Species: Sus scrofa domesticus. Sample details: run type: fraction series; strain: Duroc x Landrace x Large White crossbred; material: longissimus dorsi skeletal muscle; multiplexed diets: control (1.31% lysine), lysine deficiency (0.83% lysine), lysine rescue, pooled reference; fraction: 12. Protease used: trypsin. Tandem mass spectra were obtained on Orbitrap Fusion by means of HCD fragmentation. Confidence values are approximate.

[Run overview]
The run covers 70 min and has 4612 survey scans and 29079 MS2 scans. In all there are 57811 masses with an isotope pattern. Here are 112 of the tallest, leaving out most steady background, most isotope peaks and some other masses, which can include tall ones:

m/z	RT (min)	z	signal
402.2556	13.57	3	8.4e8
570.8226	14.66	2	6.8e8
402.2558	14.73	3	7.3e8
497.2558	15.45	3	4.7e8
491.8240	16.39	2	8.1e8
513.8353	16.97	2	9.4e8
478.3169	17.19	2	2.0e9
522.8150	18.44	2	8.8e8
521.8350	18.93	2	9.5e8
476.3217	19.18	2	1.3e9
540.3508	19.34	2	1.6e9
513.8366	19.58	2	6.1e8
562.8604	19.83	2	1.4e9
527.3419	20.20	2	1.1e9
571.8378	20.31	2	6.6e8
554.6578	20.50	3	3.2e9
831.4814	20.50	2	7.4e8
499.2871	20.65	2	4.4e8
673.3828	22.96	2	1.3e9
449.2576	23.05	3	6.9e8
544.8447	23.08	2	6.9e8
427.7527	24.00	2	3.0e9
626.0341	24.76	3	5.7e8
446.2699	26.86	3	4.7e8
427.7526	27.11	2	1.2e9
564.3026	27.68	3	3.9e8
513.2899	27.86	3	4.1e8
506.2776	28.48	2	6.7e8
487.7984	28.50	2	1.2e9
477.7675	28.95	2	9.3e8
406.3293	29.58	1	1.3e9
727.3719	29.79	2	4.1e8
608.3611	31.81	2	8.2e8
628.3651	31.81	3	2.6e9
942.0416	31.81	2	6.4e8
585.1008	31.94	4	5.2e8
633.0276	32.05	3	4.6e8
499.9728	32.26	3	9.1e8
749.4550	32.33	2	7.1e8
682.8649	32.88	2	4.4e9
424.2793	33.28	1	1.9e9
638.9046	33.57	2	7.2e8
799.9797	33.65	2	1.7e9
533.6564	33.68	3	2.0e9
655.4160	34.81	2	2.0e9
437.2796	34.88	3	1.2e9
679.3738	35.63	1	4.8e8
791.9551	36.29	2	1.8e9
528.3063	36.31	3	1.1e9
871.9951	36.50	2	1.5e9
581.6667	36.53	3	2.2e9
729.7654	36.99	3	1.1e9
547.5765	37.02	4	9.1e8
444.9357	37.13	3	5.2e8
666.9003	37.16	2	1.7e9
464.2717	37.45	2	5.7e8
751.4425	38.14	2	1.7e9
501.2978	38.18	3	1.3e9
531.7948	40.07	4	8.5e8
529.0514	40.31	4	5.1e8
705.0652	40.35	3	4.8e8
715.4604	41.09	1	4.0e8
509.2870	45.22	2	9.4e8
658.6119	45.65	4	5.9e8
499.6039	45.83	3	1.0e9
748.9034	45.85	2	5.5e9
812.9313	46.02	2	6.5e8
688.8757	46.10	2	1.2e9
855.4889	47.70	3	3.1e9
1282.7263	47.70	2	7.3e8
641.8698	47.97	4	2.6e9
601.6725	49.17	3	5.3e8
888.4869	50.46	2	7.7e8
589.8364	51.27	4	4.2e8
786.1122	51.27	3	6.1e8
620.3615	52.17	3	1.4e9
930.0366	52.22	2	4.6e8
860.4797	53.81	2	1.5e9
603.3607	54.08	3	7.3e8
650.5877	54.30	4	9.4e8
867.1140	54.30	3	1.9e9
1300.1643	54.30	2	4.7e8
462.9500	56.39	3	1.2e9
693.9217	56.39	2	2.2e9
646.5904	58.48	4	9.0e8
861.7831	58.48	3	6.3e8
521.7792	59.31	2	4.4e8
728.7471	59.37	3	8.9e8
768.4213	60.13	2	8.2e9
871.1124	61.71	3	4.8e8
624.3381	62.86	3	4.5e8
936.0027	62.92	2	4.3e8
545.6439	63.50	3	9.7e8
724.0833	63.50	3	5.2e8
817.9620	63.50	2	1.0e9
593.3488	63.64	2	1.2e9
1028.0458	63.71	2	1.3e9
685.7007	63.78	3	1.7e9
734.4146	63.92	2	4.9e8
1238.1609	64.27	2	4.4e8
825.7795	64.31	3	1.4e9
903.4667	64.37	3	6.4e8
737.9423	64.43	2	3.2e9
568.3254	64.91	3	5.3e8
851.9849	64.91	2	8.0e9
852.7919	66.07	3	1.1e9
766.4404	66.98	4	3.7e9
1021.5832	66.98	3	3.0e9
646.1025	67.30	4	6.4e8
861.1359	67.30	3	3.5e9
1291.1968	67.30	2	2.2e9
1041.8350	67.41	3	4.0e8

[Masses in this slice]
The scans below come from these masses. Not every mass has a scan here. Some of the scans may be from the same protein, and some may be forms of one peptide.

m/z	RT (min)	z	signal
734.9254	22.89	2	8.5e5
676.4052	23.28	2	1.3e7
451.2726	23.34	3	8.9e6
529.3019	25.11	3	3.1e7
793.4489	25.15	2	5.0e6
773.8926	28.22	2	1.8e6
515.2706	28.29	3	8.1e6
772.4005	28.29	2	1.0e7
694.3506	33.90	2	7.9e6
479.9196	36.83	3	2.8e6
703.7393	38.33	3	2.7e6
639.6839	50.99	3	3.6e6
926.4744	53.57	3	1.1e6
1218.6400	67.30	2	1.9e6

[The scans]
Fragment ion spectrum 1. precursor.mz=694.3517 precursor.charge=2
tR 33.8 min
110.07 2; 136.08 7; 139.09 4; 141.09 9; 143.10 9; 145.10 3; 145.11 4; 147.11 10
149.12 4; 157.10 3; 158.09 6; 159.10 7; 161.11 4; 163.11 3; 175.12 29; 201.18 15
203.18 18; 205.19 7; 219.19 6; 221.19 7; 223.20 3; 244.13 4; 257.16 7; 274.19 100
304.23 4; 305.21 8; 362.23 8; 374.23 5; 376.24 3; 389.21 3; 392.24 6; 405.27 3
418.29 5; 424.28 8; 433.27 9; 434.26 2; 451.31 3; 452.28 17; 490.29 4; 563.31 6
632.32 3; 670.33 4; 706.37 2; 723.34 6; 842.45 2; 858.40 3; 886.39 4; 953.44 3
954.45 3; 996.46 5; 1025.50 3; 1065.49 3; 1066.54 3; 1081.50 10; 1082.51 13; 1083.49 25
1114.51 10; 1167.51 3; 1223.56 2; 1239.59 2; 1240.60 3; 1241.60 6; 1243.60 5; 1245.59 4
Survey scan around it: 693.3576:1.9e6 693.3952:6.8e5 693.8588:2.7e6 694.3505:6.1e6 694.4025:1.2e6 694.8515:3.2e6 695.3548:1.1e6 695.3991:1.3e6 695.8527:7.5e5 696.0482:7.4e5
What it could be:
1. [iTRAQ8plex]-SGNC[Carbamidomethyl]YLDVR	99%
Protein: Fibrillin-1 (FBN1, Q9TV36)
Fragment ions: imm. Y = 136.08; y1-NH3 = 158.09; y1 = 175.12; y2-NH3 = 257.16; y2 = 274.19; y3 = 389.21; b1 = 392.24; b3 = 563.31; b4 = 723.34; a5 = 858.40; b5 = 886.39; y8 = 996.46; b7 = 1114.51

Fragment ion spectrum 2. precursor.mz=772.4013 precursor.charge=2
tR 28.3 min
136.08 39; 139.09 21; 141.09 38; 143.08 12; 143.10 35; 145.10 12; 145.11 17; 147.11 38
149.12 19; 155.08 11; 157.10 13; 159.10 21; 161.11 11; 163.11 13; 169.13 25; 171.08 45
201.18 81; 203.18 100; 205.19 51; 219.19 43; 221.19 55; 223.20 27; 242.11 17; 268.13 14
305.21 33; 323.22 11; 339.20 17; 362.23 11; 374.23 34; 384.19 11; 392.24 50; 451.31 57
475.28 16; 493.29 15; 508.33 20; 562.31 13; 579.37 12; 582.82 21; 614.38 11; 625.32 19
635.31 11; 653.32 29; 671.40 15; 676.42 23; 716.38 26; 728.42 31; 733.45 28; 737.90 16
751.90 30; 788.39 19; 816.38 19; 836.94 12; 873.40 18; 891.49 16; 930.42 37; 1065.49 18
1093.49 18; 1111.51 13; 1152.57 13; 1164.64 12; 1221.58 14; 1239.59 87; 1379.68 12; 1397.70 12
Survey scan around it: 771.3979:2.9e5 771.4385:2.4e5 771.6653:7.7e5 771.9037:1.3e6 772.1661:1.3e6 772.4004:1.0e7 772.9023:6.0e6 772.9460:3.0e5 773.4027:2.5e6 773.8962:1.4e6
What it could be:
1. [iTRAQ8plex]-STC[Carbamidomethyl]YGGYK[iTRAQ8plex]	99%
Protein: Fibrillin-1 (FBN1, Q9TV36)
Fragment ions: imm. Y = 136.08; b1 = 392.24; y1 = 451.31; b2-H2O = 475.28; b2 = 493.29; y2 = 614.38; a3 = 625.32; b3-H2O = 635.31; b3 = 653.32; y3 = 671.40; y4 = 728.42; a4 = 788.39; b4 = 816.38; b5 = 873.40; y5 = 891.49; b6 = 930.42; a7 = 1065.49; b7 = 1093.49; y7 = 1152.57

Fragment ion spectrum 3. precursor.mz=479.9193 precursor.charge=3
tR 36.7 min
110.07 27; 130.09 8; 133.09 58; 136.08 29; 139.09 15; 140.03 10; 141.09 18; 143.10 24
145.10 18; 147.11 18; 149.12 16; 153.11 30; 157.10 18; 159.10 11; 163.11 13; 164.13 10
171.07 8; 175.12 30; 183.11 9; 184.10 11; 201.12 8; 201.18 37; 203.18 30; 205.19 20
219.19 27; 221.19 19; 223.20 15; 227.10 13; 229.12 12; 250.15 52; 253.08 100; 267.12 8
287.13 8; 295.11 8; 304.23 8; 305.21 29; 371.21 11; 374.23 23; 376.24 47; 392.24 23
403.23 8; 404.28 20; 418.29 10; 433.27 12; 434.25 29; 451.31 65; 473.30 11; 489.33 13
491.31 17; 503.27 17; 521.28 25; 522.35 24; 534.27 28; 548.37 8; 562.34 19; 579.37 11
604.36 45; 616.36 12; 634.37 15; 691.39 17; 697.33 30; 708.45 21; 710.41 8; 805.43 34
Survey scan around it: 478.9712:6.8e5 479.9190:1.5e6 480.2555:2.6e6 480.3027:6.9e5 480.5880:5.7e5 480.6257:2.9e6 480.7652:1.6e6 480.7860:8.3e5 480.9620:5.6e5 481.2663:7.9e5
What it could be:
1. [iTRAQ8plex]-ALDHYMVER	99%
Protein: Immunoglobulin-like and fibronectin type III domain-containing protein 1 (A0A4X1SJ49)
Fragment ions: imm. H = 110.07; imm. Y = 136.08; y1 = 175.12; y2-NH3 = 287.13; b4++ = 371.21; b1 = 376.24; y3 = 403.23; b2 = 489.33; y4 = 534.27; b3 = 604.36; y5 = 697.33

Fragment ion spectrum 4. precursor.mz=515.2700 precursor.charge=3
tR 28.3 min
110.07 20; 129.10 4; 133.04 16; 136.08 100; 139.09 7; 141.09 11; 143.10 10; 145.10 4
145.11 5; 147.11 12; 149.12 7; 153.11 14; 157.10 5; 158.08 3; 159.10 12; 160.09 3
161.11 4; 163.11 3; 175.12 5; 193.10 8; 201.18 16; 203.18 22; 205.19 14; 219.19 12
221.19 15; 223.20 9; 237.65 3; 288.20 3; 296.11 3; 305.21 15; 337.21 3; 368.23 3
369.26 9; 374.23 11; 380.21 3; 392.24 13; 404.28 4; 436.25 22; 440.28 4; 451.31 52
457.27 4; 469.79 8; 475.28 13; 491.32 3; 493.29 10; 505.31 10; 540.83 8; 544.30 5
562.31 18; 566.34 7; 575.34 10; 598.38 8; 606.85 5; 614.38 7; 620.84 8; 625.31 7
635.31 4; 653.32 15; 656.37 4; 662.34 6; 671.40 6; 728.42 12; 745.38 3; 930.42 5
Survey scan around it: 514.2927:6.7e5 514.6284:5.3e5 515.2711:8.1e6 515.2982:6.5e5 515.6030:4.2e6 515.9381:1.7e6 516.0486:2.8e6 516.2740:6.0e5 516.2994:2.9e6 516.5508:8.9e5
The same neutral mass as scan 2, at another charge and at about the same time. The peaks in common include that scan's b1, b2, b3, b6, y1, y2, y3 and y4.
What it could be:
1. [iTRAQ8plex]-STC[Carbamidomethyl]YGGYK[iTRAQ8plex]	99%
Protein: Fibrillin-1 (FBN1, Q9TV36)
Fragment ions: imm. C(cam) = 133.04; imm. Y = 136.08; intact tag = 305.21; b1 = 392.24; y1 = 451.31; b2-H2O = 475.28; b2 = 493.29; y2 = 614.38; b3-H2O = 635.31; b3 = 653.32; y3 = 671.40; y4 = 728.42; b6 = 930.42

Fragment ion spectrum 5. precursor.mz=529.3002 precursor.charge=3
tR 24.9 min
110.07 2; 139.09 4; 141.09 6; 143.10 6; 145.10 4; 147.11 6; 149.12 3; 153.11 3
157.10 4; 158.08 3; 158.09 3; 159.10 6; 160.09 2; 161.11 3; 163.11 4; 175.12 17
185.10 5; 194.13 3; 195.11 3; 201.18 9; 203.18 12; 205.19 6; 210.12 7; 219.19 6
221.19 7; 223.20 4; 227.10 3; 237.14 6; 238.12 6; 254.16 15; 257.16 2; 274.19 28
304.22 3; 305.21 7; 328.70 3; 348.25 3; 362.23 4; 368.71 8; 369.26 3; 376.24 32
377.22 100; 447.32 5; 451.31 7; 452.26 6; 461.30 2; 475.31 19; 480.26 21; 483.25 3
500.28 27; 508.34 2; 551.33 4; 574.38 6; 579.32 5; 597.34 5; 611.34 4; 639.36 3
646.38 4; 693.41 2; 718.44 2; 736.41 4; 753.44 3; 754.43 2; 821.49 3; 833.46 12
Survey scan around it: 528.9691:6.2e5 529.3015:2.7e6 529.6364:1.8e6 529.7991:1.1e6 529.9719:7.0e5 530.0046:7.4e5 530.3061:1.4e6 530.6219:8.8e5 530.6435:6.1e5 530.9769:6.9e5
What it could be:
1. [iTRAQ8plex]-AVVSGDPRPEVR	99%
Protein: Immunoglobulin-like and fibronectin type III domain-containing protein 1 (A0A4X1SJ49)
Fragment ions: y1-NH3 = 158.09; y1 = 175.12; internal PE = 227.10; internal PR = 254.16; y2-NH3 = 257.16; y2 = 274.19; y5++ = 328.70; a1 = 348.25; y6-NH3++ = 368.71; b1 = 376.24; y6++ = 377.22; a2 = 447.32; b2 = 475.31; internal PRPE = 480.26; y4-NH3 = 483.25; y4 = 500.28; b3 = 574.38; internal PRPEV = 579.32; y5-NH3 = 639.36; b5 = 718.44; y6-NH3 = 736.41; y6 = 753.44; b6 = 833.46

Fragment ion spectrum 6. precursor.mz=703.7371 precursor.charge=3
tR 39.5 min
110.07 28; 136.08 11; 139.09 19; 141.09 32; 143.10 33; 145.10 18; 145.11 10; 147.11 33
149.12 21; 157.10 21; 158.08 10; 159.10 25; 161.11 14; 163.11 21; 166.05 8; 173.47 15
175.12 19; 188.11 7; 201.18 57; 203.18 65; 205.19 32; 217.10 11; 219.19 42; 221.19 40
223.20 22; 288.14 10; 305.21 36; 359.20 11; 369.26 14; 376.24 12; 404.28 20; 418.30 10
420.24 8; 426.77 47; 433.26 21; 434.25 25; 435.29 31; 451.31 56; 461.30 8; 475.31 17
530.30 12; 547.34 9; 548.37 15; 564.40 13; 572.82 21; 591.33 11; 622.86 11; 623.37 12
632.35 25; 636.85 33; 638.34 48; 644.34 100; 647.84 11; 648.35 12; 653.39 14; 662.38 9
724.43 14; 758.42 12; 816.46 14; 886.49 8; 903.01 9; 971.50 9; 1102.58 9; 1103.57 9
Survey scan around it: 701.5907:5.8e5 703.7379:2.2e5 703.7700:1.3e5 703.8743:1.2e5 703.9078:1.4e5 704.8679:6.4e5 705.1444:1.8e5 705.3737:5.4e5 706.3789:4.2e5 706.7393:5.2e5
What it could be:
1. [iTRAQ8plex]-K[iTRAQ8plex]DYEQIC[Carbamidomethyl]LK[iTRAQ8plex]	99%
Protein: Immunoglobulin-like and fibronectin type III domain-containing protein 1 (A0A4X1SJ49)
Fragment ions: imm. Y = 136.08; intact tag = 305.21; b1++ = 369.26; b2++ = 426.77; y1 = 451.31; y2 = 564.40; b4++ = 572.82; b5++ = 636.85; y3 = 724.43

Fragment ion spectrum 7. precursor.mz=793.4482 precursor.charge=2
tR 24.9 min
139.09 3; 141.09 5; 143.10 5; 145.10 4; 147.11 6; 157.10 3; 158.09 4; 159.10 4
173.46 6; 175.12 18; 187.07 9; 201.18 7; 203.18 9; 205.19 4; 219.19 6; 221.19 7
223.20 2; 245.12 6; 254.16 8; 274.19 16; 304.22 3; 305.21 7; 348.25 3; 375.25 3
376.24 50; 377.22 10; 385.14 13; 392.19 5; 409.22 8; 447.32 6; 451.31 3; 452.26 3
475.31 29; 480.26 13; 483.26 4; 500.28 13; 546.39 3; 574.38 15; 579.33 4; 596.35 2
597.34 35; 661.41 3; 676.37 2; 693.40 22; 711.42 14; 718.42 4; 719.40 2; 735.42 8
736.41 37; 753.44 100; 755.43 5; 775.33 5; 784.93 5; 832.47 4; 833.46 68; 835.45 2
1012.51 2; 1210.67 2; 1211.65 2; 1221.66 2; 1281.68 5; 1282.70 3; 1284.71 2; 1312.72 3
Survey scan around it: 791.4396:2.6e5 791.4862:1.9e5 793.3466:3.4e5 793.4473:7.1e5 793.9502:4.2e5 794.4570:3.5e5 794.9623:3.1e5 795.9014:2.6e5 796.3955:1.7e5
The same neutral mass as scan 5, at another charge and at about the same time. Shared peaks include that scan's b2, b3, b6, y1, y2, y4, y6 and y6++.
What it could be:
1. [iTRAQ8plex]-AVVSGDPRPEVR	99%
Protein: Immunoglobulin-like and fibronectin type III domain-containing protein 1 (A0A4X1SJ49)
Fragment ions: y1-NH3 = 158.09; y1 = 175.12; internal PR = 254.16; y2 = 274.19; a1 = 348.25; b1 = 376.24; y6++ = 377.22; a2 = 447.32; b2 = 475.31; internal PRPE = 480.26; y4-NH3 = 483.26; y4 = 500.28; a3 = 546.39; b3 = 574.38; b4 = 661.41; y6-H2O = 735.42; y6-NH3 = 736.41; y6 = 753.44; parent-NH3++ = 784.93; b6 = 833.46; y9 = 1012.51; y11 = 1210.67; b10 = 1312.72

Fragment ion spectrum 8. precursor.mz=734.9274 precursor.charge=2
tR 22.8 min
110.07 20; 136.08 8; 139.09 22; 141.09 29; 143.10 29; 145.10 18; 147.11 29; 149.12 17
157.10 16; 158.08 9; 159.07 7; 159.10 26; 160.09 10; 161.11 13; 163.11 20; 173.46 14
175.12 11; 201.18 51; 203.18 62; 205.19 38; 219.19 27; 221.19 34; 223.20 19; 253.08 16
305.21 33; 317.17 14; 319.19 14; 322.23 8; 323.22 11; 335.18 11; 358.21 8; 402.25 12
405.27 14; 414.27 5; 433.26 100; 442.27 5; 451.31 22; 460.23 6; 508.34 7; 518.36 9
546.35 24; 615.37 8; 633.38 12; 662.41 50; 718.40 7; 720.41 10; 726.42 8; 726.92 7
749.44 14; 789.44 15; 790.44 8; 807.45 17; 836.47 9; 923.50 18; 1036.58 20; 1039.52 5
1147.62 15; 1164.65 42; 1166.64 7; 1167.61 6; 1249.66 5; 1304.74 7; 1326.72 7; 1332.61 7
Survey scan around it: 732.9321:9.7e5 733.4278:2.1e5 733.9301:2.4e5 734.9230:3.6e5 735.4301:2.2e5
What it could be:
1. [iTRAQ8plex]-QISSSPGGK[iTRAQ8plex]	99%
Protein: Immunoglobulin-like and fibronectin type III domain-containing protein 1 (A0A4X1SJ49)
Fragment ions: intact tag = 305.21; a1 = 405.27; b1 = 433.26; y1 = 451.31; y2 = 508.34; a2 = 518.36; b2 = 546.35; b3-H2O = 615.37; b3 = 633.38; y4 = 662.41; b4 = 720.41; y5 = 749.44; b5-H2O = 789.44; b5 = 807.45; y6 = 836.47; y7 = 923.50; y8 = 1036.58

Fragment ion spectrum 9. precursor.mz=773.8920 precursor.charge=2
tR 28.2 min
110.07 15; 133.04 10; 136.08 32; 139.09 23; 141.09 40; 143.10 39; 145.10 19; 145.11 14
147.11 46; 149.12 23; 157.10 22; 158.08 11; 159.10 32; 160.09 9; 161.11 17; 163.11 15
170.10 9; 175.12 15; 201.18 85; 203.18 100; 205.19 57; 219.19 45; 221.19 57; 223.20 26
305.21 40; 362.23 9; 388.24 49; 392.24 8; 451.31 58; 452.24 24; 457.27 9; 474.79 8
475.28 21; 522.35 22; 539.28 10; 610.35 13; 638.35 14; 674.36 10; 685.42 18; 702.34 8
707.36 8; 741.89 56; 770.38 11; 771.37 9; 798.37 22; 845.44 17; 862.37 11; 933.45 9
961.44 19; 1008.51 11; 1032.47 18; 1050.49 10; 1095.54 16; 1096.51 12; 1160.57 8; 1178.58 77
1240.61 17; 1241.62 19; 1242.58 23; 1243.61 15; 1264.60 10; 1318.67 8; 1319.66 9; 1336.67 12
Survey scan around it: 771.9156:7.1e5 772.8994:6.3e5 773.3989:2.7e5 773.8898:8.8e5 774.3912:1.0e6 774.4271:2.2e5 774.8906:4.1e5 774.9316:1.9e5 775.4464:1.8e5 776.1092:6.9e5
What it could be:
1. [iTRAQ8plex]-M[Oxidation]SYC[Carbamidomethyl]YAK[iTRAQ8plex]	99%
Protein: Fibrillin-1 (FBN1, Q9TV36)
Fragment ions: imm. C(cam) = 133.04; imm. Y = 136.08; y1 = 451.31; b1 = 452.24; b2-CH4SO = 475.28; y2 = 522.35; b2 = 539.28; y3 = 685.42; b3 = 702.34; parent-CH4SO++ = 741.89; b4-CH4SO = 798.37; y4 = 845.44; b4 = 862.37; b5-CH4SO = 961.44; y5 = 1008.51; b6-CH4SO = 1032.47; y6 = 1095.54

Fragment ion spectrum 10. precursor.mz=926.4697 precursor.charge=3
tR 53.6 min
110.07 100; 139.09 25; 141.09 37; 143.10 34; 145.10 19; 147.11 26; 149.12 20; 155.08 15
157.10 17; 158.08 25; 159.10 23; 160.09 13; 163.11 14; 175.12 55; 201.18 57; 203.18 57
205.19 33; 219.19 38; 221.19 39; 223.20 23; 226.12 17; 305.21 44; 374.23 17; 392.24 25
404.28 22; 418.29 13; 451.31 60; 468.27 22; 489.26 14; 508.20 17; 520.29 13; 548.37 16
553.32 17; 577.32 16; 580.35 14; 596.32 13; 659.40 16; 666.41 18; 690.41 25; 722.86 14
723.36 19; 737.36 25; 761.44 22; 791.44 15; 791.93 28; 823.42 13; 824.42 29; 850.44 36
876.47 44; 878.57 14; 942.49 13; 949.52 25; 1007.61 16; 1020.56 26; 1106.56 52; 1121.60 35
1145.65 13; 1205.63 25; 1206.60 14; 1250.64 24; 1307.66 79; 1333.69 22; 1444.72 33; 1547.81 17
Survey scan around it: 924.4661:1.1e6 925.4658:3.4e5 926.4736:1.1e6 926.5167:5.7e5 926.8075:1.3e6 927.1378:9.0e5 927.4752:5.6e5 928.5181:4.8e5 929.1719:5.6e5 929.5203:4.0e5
What it could be:
1. [iTRAQ8plex]-SQGLADTEVQHGETAVLSC[Carbamidomethyl]TLTR	99%
Protein: Immunoglobulin-like and fibronectin type III domain-containing protein 1 (A0A4X1SJ49)
Fragment ions: imm. H = 110.07; y1 = 175.12; b1 = 392.24; b3 = 577.32; b4 = 690.41; y13++ = 722.86; y13++ isotope = 723.36; y6 = 737.36; b5 = 761.44; y7 = 850.44; b6 = 876.47; y8 = 949.52; y9 = 1020.56; b8 = 1106.56; y10 = 1121.60; b9 = 1205.63; y11 = 1250.64; y12 = 1307.66; b10 = 1333.69; y13 = 1444.72

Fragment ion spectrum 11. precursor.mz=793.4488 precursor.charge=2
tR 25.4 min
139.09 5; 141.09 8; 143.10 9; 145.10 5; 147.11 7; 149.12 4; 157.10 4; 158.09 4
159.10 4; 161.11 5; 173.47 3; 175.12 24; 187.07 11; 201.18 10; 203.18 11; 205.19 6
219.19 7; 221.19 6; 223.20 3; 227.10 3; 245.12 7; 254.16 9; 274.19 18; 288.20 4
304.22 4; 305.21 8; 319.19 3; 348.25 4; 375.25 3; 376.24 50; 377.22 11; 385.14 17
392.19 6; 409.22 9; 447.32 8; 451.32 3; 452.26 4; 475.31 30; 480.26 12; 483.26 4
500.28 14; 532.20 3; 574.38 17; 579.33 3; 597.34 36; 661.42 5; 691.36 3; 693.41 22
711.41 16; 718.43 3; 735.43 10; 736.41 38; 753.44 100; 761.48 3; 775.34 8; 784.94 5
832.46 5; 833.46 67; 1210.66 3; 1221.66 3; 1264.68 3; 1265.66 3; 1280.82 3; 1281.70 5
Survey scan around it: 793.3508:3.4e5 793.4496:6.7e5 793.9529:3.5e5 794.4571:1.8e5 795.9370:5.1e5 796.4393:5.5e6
The same precursor as scan 7 and at about the same time. The peaks in common include scan 7's b4, b6, y1, y2, y4, y6, y6++ and y11.
What it could be:
1. [iTRAQ8plex]-AVVSGDPRPEVR	99%
Protein: Immunoglobulin-like and fibronectin type III domain-containing protein 1 (A0A4X1SJ49)
Fragment ions: y1-NH3 = 158.09; y1 = 175.12; internal PE = 227.10; internal PR = 254.16; y2 = 274.19; a1 = 348.25; b1 = 376.24; y6++ = 377.22; a2 = 447.32; b2 = 475.31; internal PRPE = 480.26; y4-NH3 = 483.26; y4 = 500.28; b3 = 574.38; b4 = 661.42; b5 = 718.43; y6-H2O = 735.43; y6-NH3 = 736.41; y6 = 753.44; parent-NH3++ = 784.94; b6 = 833.46; y11 = 1210.66

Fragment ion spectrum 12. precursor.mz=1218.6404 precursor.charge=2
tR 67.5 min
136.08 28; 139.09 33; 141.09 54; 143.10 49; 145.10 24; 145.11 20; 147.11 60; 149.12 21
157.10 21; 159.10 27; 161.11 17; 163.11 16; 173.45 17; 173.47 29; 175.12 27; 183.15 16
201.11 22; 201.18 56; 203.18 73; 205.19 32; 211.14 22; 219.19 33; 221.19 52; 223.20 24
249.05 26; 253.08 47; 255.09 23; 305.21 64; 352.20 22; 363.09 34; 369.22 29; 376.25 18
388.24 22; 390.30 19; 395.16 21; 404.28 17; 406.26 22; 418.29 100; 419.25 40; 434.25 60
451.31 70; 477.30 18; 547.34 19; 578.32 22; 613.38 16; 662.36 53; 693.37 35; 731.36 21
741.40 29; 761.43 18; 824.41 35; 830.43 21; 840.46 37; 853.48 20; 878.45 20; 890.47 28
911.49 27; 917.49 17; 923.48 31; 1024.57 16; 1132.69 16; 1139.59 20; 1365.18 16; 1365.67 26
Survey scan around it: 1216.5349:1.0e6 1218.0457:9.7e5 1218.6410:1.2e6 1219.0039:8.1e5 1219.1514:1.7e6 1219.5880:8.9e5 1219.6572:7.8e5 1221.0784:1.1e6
What it could be:
1. [iTRAQ8plex]-IEDVEVFSTELETSAIPPR	90%
Protein: Immunoglobulin-like and fibronectin type III domain-containing protein 1 (A0A4X1SJ49)
Fragment ions: y1 = 175.12; y3-NH3 = 352.20; y3 = 369.22; a1 = 390.30; b1 = 418.29; b2 = 547.34; b3 = 662.36; b4 = 761.43; b5 = 890.47

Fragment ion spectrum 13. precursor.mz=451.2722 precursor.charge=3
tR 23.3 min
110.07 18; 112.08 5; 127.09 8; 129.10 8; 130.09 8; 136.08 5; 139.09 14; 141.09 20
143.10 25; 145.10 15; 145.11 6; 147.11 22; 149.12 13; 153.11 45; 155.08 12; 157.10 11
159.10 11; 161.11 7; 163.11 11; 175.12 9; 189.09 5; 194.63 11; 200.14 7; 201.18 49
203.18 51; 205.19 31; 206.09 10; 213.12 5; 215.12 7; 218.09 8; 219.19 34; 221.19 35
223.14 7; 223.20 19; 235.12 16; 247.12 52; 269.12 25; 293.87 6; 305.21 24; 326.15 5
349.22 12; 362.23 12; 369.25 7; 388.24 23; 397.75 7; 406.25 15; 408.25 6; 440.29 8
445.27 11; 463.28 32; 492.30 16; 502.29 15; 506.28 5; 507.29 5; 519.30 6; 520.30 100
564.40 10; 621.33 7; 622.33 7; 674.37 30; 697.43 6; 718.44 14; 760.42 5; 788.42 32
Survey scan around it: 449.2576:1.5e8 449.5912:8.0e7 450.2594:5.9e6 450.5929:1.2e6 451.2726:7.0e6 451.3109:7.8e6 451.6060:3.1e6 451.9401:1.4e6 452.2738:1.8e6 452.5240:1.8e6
What it could be:
1. [iTRAQ8plex]-TGGPGNIK[iTRAQ8plex]	90%
Protein: Heat shock protein beta-7 (HSPB7, A0A8W4FRH2)
Fragment ions: b1 = 406.25; y5-NH3++ = 408.25; y6++ = 445.27; b2 = 463.28; a3 = 492.30; b3-H2O = 502.29; b3 = 520.30; y2 = 564.40; b5 = 674.37; y4-NH3 = 718.44; a6 = 760.42; b6 = 788.42

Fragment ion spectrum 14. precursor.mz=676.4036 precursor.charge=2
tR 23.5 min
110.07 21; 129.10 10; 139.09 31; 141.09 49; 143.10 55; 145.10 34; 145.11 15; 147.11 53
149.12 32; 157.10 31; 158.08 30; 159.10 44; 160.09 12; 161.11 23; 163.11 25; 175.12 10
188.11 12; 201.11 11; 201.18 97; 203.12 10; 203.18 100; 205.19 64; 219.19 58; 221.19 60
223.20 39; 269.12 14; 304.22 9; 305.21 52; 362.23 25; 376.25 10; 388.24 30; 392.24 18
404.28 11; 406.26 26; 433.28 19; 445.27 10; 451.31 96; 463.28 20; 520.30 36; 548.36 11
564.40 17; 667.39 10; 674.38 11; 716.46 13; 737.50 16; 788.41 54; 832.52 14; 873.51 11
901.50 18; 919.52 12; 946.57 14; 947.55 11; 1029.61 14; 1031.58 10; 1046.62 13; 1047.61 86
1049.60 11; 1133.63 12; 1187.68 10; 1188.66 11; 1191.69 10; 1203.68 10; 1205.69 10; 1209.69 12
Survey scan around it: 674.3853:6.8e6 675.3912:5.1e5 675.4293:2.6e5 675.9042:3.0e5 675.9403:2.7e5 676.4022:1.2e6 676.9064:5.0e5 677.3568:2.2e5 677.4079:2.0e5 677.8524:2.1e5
Same neutral mass as scan 13, in a different charge state and at about the same time. The peaks in common include scan 13's b1, b2, b3, b5, b6, y2 and y6++.
What it could be:
1. [iTRAQ8plex]-TGGPGNIK[iTRAQ8plex]	99%
Protein: Heat shock protein beta-7 (HSPB7, A0A8W4FRH2)
Fragment ions: b1 = 406.26; y6++ = 445.27; y1 = 451.31; b2 = 463.28; b3 = 520.30; y2 = 564.40; b5 = 674.38; b6 = 788.41; y5 = 832.52; a7 = 873.51; b7 = 901.50; y7 = 946.57

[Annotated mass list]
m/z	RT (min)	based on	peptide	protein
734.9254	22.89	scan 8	[iTRAQ8plex]-QISSSPGGK[iTRAQ8plex]	Immunoglobulin-like and fibronectin type III domain-containing protein 1 (A0A4X1SJ49)
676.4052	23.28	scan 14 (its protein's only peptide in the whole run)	[iTRAQ8plex]-TGGPGNIK[iTRAQ8plex]	HSPB7 (rests on one peptide)
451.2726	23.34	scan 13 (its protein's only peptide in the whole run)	[iTRAQ8plex]-TGGPGNIK[iTRAQ8plex]	HSPB7 (rests on one peptide)
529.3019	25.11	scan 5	[iTRAQ8plex]-AVVSGDPRPEVR	Immunoglobulin-like and fibronectin type III domain-containing protein 1 (A0A4X1SJ49)
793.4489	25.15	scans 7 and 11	[iTRAQ8plex]-AVVSGDPRPEVR	Immunoglobulin-like and fibronectin type III domain-containing protein 1 (A0A4X1SJ49)
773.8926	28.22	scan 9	[iTRAQ8plex]-M[Oxidation]SYC[Carbamidomethyl]YAK[iTRAQ8plex]	FBN1
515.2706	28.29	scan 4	[iTRAQ8plex]-STC[Carbamidomethyl]YGGYK[iTRAQ8plex]	FBN1
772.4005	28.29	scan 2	[iTRAQ8plex]-STC[Carbamidomethyl]YGGYK[iTRAQ8plex]	FBN1
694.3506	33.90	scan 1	[iTRAQ8plex]-SGNC[Carbamidomethyl]YLDVR	FBN1
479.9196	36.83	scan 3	[iTRAQ8plex]-ALDHYMVER	Immunoglobulin-like and fibronectin type III domain-containing protein 1 (A0A4X1SJ49)
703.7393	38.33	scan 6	[iTRAQ8plex]-K[iTRAQ8plex]DYEQIC[Carbamidomethyl]LK[iTRAQ8plex]	Immunoglobulin-like and fibronectin type III domain-containing protein 1 (A0A4X1SJ49)
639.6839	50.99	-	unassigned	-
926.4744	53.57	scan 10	[iTRAQ8plex]-SQGLADTEVQHGETAVLSC[Carbamidomethyl]TLTR	Immunoglobulin-like and fibronectin type III domain-containing protein 1 (A0A4X1SJ49)
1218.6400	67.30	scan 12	[iTRAQ8plex]-IEDVEVFSTELETSAIPPR	Immunoglobulin-like and fibronectin type III domain-containing protein 1 (A0A4X1SJ49)

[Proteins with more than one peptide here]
- Scans 1, 2, 4 and 9: 3 peptides of Fibrillin-1 (FBN1, Q9TV36). These scans cover residues 659-666, 1531-1539 and 2058-2064 of its 2871 residues.
- Scans 3, 5, 6, 7, 8, 10, 11 and 12: 6 peptides of Immunoglobulin-like and fibronectin type III domain-containing protein 1 (A0A4X1SJ49). These scans cover residues 51-62, 77-85, 177-185, 292-310, 458-480 and 674-682 of its 1253 residues.